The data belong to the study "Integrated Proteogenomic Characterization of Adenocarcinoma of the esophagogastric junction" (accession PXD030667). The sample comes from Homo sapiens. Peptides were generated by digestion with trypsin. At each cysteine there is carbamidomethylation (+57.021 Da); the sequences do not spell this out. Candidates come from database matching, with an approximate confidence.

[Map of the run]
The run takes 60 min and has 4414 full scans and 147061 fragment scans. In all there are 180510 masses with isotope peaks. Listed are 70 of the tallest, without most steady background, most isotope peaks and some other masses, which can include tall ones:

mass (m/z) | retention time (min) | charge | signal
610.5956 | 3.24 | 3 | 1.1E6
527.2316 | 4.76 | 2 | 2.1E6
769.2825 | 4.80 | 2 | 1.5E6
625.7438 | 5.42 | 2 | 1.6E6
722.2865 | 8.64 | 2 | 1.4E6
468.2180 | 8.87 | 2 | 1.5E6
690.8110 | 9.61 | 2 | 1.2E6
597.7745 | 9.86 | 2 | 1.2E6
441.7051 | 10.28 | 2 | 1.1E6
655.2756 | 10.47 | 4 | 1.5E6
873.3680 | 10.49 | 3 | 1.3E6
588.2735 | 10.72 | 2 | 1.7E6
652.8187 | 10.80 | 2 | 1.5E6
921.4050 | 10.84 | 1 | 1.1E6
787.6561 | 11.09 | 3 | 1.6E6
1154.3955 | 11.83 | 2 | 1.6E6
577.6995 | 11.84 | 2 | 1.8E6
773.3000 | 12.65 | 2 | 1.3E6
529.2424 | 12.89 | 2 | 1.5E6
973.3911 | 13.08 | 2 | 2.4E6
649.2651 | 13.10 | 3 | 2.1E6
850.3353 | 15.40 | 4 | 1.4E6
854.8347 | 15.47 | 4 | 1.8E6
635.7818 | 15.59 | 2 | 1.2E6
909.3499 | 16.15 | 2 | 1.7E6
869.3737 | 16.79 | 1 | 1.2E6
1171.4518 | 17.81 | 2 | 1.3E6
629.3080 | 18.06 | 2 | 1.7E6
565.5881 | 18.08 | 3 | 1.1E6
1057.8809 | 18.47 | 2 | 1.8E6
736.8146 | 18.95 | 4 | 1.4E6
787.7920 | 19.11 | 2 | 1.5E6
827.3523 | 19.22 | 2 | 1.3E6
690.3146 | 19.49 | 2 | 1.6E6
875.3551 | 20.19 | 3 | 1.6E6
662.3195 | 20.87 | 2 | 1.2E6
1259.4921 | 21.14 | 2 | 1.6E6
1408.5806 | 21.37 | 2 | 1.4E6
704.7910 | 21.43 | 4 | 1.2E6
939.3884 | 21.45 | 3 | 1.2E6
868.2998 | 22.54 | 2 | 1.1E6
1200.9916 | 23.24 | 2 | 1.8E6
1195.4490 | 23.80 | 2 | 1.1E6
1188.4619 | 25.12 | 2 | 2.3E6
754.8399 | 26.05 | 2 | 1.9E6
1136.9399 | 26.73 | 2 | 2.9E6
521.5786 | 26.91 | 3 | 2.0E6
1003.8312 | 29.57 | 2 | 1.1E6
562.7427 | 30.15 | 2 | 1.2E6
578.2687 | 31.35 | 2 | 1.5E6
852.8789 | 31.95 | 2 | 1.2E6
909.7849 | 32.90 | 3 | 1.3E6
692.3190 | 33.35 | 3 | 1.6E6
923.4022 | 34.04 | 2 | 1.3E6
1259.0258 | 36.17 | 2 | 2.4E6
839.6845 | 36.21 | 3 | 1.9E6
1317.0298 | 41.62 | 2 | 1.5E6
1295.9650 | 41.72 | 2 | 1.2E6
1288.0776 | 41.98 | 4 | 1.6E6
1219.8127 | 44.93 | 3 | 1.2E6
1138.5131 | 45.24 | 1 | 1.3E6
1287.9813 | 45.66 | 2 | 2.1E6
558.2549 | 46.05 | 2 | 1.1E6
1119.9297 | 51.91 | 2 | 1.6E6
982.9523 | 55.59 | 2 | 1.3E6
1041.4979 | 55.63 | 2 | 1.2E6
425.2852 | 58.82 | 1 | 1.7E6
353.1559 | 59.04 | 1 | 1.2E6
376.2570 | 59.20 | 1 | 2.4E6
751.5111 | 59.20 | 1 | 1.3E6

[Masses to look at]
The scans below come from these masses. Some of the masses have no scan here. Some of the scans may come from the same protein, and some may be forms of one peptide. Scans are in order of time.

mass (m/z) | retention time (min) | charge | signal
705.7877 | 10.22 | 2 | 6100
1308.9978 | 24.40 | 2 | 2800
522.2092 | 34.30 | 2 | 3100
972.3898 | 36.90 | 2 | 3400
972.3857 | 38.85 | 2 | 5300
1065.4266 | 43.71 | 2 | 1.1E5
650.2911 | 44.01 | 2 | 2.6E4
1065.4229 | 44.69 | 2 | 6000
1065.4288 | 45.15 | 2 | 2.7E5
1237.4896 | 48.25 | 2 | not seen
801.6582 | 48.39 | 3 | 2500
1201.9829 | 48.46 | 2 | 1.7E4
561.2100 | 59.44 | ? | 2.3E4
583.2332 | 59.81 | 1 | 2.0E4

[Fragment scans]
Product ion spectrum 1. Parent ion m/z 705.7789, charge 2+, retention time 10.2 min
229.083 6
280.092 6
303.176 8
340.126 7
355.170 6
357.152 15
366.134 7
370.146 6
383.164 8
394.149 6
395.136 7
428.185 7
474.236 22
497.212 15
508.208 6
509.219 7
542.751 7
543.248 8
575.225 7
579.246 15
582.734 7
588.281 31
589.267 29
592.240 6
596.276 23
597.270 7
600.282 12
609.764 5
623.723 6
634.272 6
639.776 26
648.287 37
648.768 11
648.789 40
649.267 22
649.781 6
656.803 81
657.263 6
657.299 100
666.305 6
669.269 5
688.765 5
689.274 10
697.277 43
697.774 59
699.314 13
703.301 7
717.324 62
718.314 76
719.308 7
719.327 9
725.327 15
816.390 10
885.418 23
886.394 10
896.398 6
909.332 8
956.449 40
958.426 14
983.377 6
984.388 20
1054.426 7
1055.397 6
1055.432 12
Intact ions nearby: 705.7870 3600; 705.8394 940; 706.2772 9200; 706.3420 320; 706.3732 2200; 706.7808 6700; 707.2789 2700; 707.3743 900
Matches:
#1 GGNQAS(ph)VENGNAGR - strong
Source protein: Extracellular superoxide dismutase [Cu-Zn] (SOD3, P08294)
Interpreted peaks:
657.299 precursor-H3PO4^2 M+1
656.803 precursor-H3PO4^2
717.324 y7
697.774 precursor-NH3^2 M+1
697.277 precursor-NH3^2
956.449 y10-H3PO4
588.281 y6
596.276 b7-H3PO4
885.418 y9-H3PO4
474.236 y5
497.212 b6-H3PO4
725.327 b8-H3PO4
357.152 b4
699.314 y7-H2O
648.768 y12^2
816.390 y8
303.176 y3
582.734 y11-H2O^2
542.751 y11-H3PO4^2
428.185 b5
340.126 b4-NH3
1054.426 y10
983.377 y9

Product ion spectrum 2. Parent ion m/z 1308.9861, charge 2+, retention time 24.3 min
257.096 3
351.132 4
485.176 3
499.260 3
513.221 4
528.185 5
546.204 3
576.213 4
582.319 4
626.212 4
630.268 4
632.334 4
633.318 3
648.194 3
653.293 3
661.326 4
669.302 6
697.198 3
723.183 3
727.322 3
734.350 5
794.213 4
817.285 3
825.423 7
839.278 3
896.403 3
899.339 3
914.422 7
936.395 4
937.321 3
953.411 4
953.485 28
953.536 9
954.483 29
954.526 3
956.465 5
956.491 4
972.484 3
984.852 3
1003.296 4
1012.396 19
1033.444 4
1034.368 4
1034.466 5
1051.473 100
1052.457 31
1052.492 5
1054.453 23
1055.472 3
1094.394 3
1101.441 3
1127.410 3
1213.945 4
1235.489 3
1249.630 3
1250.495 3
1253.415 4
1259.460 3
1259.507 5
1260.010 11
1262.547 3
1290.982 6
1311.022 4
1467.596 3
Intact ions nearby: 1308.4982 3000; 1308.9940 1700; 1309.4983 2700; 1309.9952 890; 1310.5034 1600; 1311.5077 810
Matches: none found

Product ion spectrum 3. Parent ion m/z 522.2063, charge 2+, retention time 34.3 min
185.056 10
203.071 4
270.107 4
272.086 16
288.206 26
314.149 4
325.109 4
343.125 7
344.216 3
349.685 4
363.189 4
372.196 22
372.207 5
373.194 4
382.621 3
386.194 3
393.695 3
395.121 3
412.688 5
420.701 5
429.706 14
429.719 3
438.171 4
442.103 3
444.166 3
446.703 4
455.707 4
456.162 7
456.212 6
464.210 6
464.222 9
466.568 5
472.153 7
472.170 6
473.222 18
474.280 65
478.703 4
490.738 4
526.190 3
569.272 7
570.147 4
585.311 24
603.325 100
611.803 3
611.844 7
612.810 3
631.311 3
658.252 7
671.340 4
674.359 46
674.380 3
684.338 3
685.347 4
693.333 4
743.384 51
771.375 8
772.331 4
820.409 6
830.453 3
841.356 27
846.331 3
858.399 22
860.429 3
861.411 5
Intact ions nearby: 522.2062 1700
Matches:
#1 SDS(ph)AEWIR - very strong
Source protein: Extracellular superoxide dismutase [Cu-Zn] (SOD3, P08294)
Interpreted peaks:
603.325 y4
474.280 y3
743.384 y6-H3PO4
674.359 y5
841.356 y6
288.206 y2
585.311 y4-H2O
372.196 y6-H3PO4^2
858.399 y7-H3PO4
473.222 precursor-H3PO4^2
272.086 b3-H3PO4
429.706 y7-H3PO4^2
185.056 b2-H2O
658.252 b6-H3PO4
343.125 b4-H3PO4
472.170 b5-H3PO4
570.147 b5
478.703 y7^2

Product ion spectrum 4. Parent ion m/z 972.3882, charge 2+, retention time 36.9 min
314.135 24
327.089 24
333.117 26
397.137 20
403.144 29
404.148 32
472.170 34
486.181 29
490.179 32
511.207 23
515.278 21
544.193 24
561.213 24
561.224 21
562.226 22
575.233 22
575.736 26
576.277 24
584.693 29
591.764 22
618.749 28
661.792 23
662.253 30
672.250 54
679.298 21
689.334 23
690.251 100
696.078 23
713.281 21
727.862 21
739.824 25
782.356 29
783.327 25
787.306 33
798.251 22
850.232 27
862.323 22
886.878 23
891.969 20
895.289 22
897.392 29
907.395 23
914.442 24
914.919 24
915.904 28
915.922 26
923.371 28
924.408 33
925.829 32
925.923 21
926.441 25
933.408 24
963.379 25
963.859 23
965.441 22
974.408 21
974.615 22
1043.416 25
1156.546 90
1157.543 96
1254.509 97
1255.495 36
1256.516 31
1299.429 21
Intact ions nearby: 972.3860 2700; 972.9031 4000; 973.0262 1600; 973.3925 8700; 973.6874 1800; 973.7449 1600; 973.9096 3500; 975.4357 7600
Matches:
#1 TGEDSAEPNSDS(ph)AEWIR - moderate
#2 TGEDSAEPNS(ph)DSAEWIR - very weak
Source protein: Extracellular superoxide dismutase [Cu-Zn] (SOD3, P08294), if the peptide is right
Interpreted peaks (first sequence):
690.251 b7
1254.509 y10
672.250 b7-H2O
472.170 b5-H2O
787.306 b8
490.179 b5
403.144 b4
618.749 y10-H2O^2
1043.416 y8
963.379 precursor-H2O^2
561.213 b6

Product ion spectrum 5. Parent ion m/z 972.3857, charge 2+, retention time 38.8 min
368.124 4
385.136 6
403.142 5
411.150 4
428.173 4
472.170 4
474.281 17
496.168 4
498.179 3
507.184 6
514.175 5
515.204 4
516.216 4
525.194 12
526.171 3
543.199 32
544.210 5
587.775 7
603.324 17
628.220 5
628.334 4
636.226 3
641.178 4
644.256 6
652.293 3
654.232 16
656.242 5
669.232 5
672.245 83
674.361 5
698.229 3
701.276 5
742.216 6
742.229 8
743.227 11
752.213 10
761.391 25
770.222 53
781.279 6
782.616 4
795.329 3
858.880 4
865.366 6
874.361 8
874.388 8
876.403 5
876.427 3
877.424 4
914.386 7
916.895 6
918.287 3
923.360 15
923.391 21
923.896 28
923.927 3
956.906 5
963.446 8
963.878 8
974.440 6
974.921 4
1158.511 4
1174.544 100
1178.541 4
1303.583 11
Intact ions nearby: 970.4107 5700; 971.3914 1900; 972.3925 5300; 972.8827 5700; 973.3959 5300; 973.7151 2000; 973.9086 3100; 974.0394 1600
Compared with scan 3, this peptide measures about 900.36 Da heavier. The peaks in common include that scan's y3, y4 and y5.
Matches:
#1 TGEDS(ph)AEPNSDSAEWIR - strong
Source protein: Extracellular superoxide dismutase [Cu-Zn] (SOD3, P08294)
Interpreted peaks:
1174.544 y10
672.245 b7-H3PO4
770.222 b7
543.199 b6-H3PO4
923.896 precursor-H3PO4^2 M+1
761.391 y6
923.391 precursor-H3PO4^2
474.281 y3
603.324 y4
1303.583 y11
752.213 b7-H2O
963.878 precursor-NH3^2
742.229 a7
963.446 y8
587.775 y10^2
385.136 b4-H2O
674.361 y5
403.142 b4
428.173 internal-EPNS
641.178 b6
472.170 b5-H3PO4
652.293 y11^2
876.427 y7

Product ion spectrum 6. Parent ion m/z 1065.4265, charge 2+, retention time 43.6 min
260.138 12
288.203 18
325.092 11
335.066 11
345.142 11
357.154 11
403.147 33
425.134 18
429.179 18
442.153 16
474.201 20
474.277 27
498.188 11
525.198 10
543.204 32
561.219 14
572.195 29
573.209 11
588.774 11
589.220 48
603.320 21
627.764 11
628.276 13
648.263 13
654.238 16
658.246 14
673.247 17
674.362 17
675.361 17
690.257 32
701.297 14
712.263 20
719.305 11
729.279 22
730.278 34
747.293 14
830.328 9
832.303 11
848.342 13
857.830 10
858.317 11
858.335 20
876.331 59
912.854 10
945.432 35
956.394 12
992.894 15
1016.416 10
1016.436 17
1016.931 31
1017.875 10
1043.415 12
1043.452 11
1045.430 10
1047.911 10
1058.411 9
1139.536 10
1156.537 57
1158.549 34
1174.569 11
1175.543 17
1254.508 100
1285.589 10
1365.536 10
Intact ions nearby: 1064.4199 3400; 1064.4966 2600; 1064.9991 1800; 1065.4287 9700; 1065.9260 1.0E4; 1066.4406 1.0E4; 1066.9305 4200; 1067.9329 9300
Against scan 5, the neutral mass is about 186.08 Da heavier. Shared peaks include scan 5's y3, y4 and y5. Shifted by that mass: that scan's b4 to 589.220 (b5 here).
Matches:
#1 WTGEDSAEPNSDS(ph)AEWIR - strong
#2 WTGEDSAEPNS(ph)DSAEWIR - very weak
Source protein: Extracellular superoxide dismutase [Cu-Zn] (SOD3, P08294)
Interpreted peaks (first sequence):
1254.508 y10
876.331 b8
1156.537 y10-H3PO4
589.220 b5
945.432 y8-H3PO4
403.147 internal-TGED
1016.931 precursor-H3PO4^2 M+1
474.277 y3
729.279 b7-H2O
603.320 y4
858.335 b8-H2O
474.201 b4
288.203 y2
1016.436 precursor-H3PO4^2
674.362 y5
658.246 b6-H2O
747.293 b7
848.342 a8
260.138 a2
956.394 y7
1043.415 y8
627.764 y10^2
1285.589 y11-H3PO4
912.854 y16-H2O^2
1365.536 y11-H2O

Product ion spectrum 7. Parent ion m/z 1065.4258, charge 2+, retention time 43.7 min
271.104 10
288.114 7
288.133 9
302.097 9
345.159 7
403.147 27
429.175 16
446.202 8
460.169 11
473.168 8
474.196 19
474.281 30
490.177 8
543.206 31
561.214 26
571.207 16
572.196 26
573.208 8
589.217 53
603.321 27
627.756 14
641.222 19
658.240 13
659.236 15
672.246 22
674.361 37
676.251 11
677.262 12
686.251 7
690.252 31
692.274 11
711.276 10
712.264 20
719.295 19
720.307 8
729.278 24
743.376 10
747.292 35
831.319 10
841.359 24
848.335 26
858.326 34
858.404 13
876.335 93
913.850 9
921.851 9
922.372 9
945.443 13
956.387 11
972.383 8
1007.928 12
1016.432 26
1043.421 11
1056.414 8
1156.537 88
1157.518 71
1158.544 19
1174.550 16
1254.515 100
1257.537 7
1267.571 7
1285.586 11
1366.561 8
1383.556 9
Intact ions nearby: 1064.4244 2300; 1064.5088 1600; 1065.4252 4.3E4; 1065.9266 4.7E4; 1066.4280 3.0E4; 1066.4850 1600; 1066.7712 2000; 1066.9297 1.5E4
The same precursor as scan 6 and at about the same time. The peaks in common include that scan's b8, y3, y4, y5, y7, y8, y10 and y10^2.
Matches:
#1 WTGEDSAEPNSDS(ph)AEWIR - very strong
Source protein: Extracellular superoxide dismutase [Cu-Zn] (SOD3, P08294)
Interpreted peaks:
1254.515 y10
876.335 b8
1156.537 y10-H3PO4
589.217 b5
674.361 y5
747.292 b7
858.326 b8-H2O
474.281 y3
603.321 y4
403.147 internal-TGED
848.335 a8
1016.432 precursor-H3PO4^2
729.278 b7-H2O
841.359 y6
474.196 b4
719.295 y12-NH3^2
571.207 b5-H2O
627.756 y10^2
858.404 y7-H3PO4
945.443 y8-H3PO4
658.240 b6-H2O
1043.421 y8
1285.586 y11-H3PO4
956.387 y7
676.251 b6
692.274 y11^2
743.376 y6-H3PO4
302.097 internal-GED
1383.556 y11
921.851 y16^2
288.133 b2
1056.414 precursor-H2O^2
972.383 y17^2
446.202 a4
345.159 b3

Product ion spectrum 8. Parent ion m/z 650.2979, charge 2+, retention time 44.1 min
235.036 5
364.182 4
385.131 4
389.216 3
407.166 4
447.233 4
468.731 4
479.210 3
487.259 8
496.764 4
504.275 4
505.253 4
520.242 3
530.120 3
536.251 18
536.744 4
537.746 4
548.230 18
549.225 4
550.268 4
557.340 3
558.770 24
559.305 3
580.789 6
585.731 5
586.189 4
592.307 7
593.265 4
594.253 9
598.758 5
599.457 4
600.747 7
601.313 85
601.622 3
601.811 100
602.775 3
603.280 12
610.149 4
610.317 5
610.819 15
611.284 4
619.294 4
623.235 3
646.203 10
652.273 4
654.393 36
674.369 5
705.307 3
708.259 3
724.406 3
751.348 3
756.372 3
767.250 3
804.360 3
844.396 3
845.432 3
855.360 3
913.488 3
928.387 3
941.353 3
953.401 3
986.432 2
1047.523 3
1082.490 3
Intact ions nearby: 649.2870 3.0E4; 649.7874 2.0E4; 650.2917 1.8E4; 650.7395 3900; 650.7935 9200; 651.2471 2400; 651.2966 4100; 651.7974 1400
Matches: no reliable match

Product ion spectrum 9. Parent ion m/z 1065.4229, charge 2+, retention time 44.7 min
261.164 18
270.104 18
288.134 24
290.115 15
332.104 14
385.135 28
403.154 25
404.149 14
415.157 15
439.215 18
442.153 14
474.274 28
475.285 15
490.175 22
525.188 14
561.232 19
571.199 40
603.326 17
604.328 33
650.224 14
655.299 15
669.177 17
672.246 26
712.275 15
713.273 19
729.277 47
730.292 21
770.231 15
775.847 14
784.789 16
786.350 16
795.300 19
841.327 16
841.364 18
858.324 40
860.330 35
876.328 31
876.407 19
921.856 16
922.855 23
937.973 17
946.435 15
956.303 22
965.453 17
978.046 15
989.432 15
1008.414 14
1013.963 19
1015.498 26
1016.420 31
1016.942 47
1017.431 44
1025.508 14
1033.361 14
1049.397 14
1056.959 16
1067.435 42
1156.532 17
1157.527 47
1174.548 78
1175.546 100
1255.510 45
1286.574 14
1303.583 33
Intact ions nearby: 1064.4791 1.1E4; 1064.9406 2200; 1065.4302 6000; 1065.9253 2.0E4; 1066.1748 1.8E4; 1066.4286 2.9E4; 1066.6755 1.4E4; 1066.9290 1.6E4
Same precursor as scan 7. A modification may sit on another residue here, which would move the fragments between the two sites. Shared peaks include scan 7's b2, y3, y4 and y16^2.
Matches:
#1 WTGEDS(ph)AEPNSDSAEWIR - moderate
Source protein: Extracellular superoxide dismutase [Cu-Zn] (SOD3, P08294), if the peptide is right
Interpreted peaks:
1175.546 y10 M+1
1174.548 y10
1157.527 y10-NH3
729.277 b7-H3PO4
858.324 b8-H3PO4
1303.583 y11
1016.420 precursor-H3PO4^2
474.274 y3
288.134 b2
956.303 b8
876.407 y7
603.326 y4
1156.532 y10-H2O
921.856 y16^2
946.435 y8-NH3
1286.574 y11-NH3

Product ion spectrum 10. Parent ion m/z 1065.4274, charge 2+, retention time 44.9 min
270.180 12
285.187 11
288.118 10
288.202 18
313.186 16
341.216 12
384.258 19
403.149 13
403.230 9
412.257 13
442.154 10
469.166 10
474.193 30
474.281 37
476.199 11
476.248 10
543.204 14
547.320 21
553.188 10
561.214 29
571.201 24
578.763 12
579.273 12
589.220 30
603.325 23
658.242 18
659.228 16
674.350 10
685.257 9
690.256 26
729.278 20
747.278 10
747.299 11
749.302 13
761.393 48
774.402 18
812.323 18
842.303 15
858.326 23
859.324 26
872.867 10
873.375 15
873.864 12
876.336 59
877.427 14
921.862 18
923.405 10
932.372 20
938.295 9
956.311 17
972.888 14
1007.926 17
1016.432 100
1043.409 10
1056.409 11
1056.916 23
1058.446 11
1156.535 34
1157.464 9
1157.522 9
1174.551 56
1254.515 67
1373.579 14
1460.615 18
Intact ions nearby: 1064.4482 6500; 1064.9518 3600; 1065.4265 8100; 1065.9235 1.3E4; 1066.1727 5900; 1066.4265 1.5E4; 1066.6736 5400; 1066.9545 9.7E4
Same precursor as scan 6. A modification may sit on another residue here, which would move the fragments between the two sites. Recurring here: that scan's b7, b8, y2, y3, y4, y5, y8 and y10.
Matches:
#1 WTGEDSAEPNS(ph)DSAEWIR - strong
Source protein: Extracellular superoxide dismutase [Cu-Zn] (SOD3, P08294)
Interpreted peaks:
1016.432 precursor-H3PO4^2
1254.515 y10
876.336 b8
761.393 y6
474.281 y3
1156.535 y10-H3PO4
474.193 b4
589.220 b5
1056.916 precursor-NH3^2
858.326 b8-H2O
603.325 y4
729.278 b7-H2O
658.242 b6-H2O
921.862 y16^2
288.202 y2
873.375 y16-H3PO4^2 M+1
578.763 y10-H3PO4^2
1056.409 precursor-H2O^2
747.299 b7
288.118 internal-TGE
1043.409 y8
923.405 y17-H3PO4^2
674.350 y5
872.867 y16-H3PO4^2
1157.464 y9

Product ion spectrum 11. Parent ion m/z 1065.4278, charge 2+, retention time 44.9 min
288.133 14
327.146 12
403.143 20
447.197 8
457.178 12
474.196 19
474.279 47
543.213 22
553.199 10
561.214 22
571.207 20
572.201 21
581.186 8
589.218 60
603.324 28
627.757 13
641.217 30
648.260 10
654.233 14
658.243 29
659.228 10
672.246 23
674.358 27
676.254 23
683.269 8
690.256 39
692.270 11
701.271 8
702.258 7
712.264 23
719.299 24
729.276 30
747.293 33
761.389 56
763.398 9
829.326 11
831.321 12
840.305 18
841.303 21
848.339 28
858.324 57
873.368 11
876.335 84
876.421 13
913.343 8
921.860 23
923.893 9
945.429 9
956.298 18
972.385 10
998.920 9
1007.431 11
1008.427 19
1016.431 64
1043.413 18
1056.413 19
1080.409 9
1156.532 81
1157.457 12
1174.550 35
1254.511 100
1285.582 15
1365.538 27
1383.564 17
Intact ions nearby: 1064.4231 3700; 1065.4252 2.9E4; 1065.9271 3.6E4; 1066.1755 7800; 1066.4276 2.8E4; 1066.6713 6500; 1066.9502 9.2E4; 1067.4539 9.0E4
Same precursor as scan 10 and at about the same time. Shared peaks include scan 10's y3, y4, y5, y6, y8, y9, y10 and y16^2.
Matches:
#1 WTGEDSAEPNS(ph)DSAEWIR - very strong
Source protein: Extracellular superoxide dismutase [Cu-Zn] (SOD3, P08294)
Interpreted peaks:
1254.511 y10
876.335 b8
1156.532 y10-H3PO4
1016.431 precursor-H3PO4^2
589.218 b5
858.324 b8-H2O
761.389 y6
474.279 y3
747.293 b7
729.276 b7-H2O
658.243 b6-H2O
603.324 y4
848.339 a8
674.358 y5
1365.538 y11-H2O
719.299 a7
676.254 b6
921.860 y16^2
403.143 internal-TGED
571.207 b5-H2O
474.196 b4
1056.413 precursor-H2O^2
1043.413 y8
1383.564 y11
1285.582 y11-H3PO4
288.133 b2
627.757 y10^2
876.421 y7
1157.457 y9
327.146 b3-H2O
692.270 y11^2
972.385 y17^2
648.260 a6
945.429 y8-H3PO4
913.343 y16-NH3^2
683.269 y11-H2O^2

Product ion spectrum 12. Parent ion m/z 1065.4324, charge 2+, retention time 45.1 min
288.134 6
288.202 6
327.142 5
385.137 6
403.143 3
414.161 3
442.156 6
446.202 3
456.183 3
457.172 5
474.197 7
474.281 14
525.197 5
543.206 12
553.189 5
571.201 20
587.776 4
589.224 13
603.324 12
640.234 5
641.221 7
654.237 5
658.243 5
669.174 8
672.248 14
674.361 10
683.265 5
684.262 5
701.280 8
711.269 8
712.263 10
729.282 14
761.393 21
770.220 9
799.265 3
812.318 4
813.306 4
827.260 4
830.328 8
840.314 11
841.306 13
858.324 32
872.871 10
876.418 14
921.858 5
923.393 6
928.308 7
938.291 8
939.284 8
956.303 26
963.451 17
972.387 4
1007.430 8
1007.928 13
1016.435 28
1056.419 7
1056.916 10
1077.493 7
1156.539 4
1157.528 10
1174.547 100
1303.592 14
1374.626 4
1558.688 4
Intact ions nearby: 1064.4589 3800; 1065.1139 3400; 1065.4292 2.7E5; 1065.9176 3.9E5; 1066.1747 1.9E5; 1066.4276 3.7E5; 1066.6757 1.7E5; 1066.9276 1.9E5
Same precursor as scan 11 and at about the same time. A modification may sit on another residue here, which would move the fragments between the two sites. The peaks in common include scan 11's b5, y3, y4, y5, y6, y7, y16^2 and y17^2.
Matches:
#1 WTGEDS(ph)AEPNSDSAEWIR - very strong
Source protein: Extracellular superoxide dismutase [Cu-Zn] (SOD3, P08294)
Interpreted peaks:
1174.547 y10
858.324 b8-H3PO4
1016.435 precursor-H3PO4^2
956.303 b8
761.393 y6
963.451 y8
876.418 y7
729.282 b7-H3PO4
1303.592 y11
474.281 y3
589.224 b5
603.324 y4
1056.916 precursor-NH3^2
872.871 y16-H3PO4^2
674.361 y5
1157.528 y10-NH3
938.291 b8-H2O
474.197 b4
1056.419 precursor-H2O^2
928.308 a8
1077.493 y9
288.134 b2
288.202 y2
923.393 y17-H3PO4^2
658.243 b6-H3PO4
921.858 y16^2
327.142 b3-H2O
587.776 y10^2
1374.626 y12
827.260 b7
1156.539 y10-H2O
972.387 y17^2
1558.688 y14-H3PO4
799.265 a7
446.202 a4
456.183 b4-H2O
414.161 internal-PNSD
403.143 internal-TGED

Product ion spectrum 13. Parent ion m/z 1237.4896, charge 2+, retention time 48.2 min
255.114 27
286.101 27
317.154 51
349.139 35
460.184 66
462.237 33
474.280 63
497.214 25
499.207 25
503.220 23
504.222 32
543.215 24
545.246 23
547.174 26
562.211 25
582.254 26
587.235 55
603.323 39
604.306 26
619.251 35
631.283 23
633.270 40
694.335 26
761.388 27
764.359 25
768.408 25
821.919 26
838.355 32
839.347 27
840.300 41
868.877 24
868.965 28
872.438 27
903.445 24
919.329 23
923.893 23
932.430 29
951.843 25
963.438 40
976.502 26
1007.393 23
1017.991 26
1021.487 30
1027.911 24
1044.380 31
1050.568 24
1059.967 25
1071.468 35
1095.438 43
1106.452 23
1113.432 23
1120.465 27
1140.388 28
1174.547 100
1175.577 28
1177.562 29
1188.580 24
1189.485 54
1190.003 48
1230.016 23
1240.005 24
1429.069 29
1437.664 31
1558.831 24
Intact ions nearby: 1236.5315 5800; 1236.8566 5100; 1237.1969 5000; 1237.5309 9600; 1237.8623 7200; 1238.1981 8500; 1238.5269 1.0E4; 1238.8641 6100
Matches:
#1 ASDAWTGEDS(ph)AEPNSDSAEWIR - weak
#2 ASDAWT(ph)GEDSAEPNSDSAEWIR - very weak
Source protein: Extracellular superoxide dismutase [Cu-Zn] (SOD3, P08294), if the peptide is right
Interpreted peaks (first sequence):
1174.547 y10
474.280 y3
963.438 y8
603.323 y4
761.388 y6

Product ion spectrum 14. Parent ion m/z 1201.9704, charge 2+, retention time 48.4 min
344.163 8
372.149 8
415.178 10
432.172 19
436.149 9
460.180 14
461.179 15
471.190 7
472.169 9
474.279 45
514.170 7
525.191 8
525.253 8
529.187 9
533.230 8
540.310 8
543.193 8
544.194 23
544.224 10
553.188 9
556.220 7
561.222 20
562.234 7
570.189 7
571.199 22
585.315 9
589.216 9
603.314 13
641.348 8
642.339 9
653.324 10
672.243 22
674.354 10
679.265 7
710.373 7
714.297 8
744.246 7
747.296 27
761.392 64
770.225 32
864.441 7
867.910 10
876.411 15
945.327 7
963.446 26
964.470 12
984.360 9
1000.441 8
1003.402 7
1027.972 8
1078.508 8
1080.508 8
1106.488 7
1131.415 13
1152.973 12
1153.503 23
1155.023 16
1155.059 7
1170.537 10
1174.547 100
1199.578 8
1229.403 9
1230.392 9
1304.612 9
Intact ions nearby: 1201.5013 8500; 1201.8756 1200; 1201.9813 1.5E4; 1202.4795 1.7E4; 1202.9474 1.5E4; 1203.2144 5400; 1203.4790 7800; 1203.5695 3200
Compared with scan 12, the neutral mass is about 273.08 Da heavier. The peaks in common include that scan's y3, y4, y5, y6, y7, y8 and y10. Moved by the same mass: that scan's b2 to 561.222 (b5 here), b8 to 1229.403 (b11 here).
Matches:
#1 SDAWTGEDS(ph)AEPNSDSAEWIR - very strong
Source protein: Extracellular superoxide dismutase [Cu-Zn] (SOD3, P08294)
Interpreted peaks:
1174.547 y10
761.392 y6
474.279 y3
747.296 b7
963.446 y8
561.222 b5
876.411 y7
460.180 b4
603.314 y4
1131.415 b11-H3PO4
1152.973 precursor-H3PO4^2
674.354 y5
1229.403 b11
585.315 y4-H2O
533.230 a5

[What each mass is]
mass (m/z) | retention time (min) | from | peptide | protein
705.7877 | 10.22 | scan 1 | GGNQAS(ph)VENGNAGR | SOD3
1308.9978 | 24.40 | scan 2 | not assigned | -
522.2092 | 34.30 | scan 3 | SDS(ph)AEWIR | SOD3
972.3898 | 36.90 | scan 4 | TGEDSAEPNSDS(ph)AEWIR (uncertain) | SOD3, if the peptide is right
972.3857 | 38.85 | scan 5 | TGEDS(ph)AEPNSDSAEWIR | SOD3
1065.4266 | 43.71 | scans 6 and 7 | WTGEDSAEPNSDS(ph)AEWIR | SOD3
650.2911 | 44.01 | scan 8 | not assigned | -
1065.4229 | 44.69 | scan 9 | WTGEDS(ph)AEPNSDSAEWIR (uncertain) | SOD3, if the peptide is right
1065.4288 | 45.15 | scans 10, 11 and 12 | WTGEDS(ph)AEPNSDSAEWIR | SOD3
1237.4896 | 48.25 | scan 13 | ASDAWTGEDS(ph)AEPNSDSAEWIR (only a guess) | SOD3, if the peptide is right
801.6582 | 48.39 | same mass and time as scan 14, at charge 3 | SDAWTGEDS(ph)AEPNSDSAEWIR | SOD3
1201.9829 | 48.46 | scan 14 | SDAWTGEDS(ph)AEPNSDSAEWIR | SOD3
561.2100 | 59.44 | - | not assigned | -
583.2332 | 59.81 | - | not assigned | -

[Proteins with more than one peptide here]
- Scans 1, 3, 5, 6, 7, 10, 11, 12 and 14: 5 peptides of Extracellular superoxide dismutase [Cu-Zn] (SOD3, P08294). These scans cover residues 16-36 and 190-203 of its 240 residues. Scans 4, 9 and 13 may belong here too.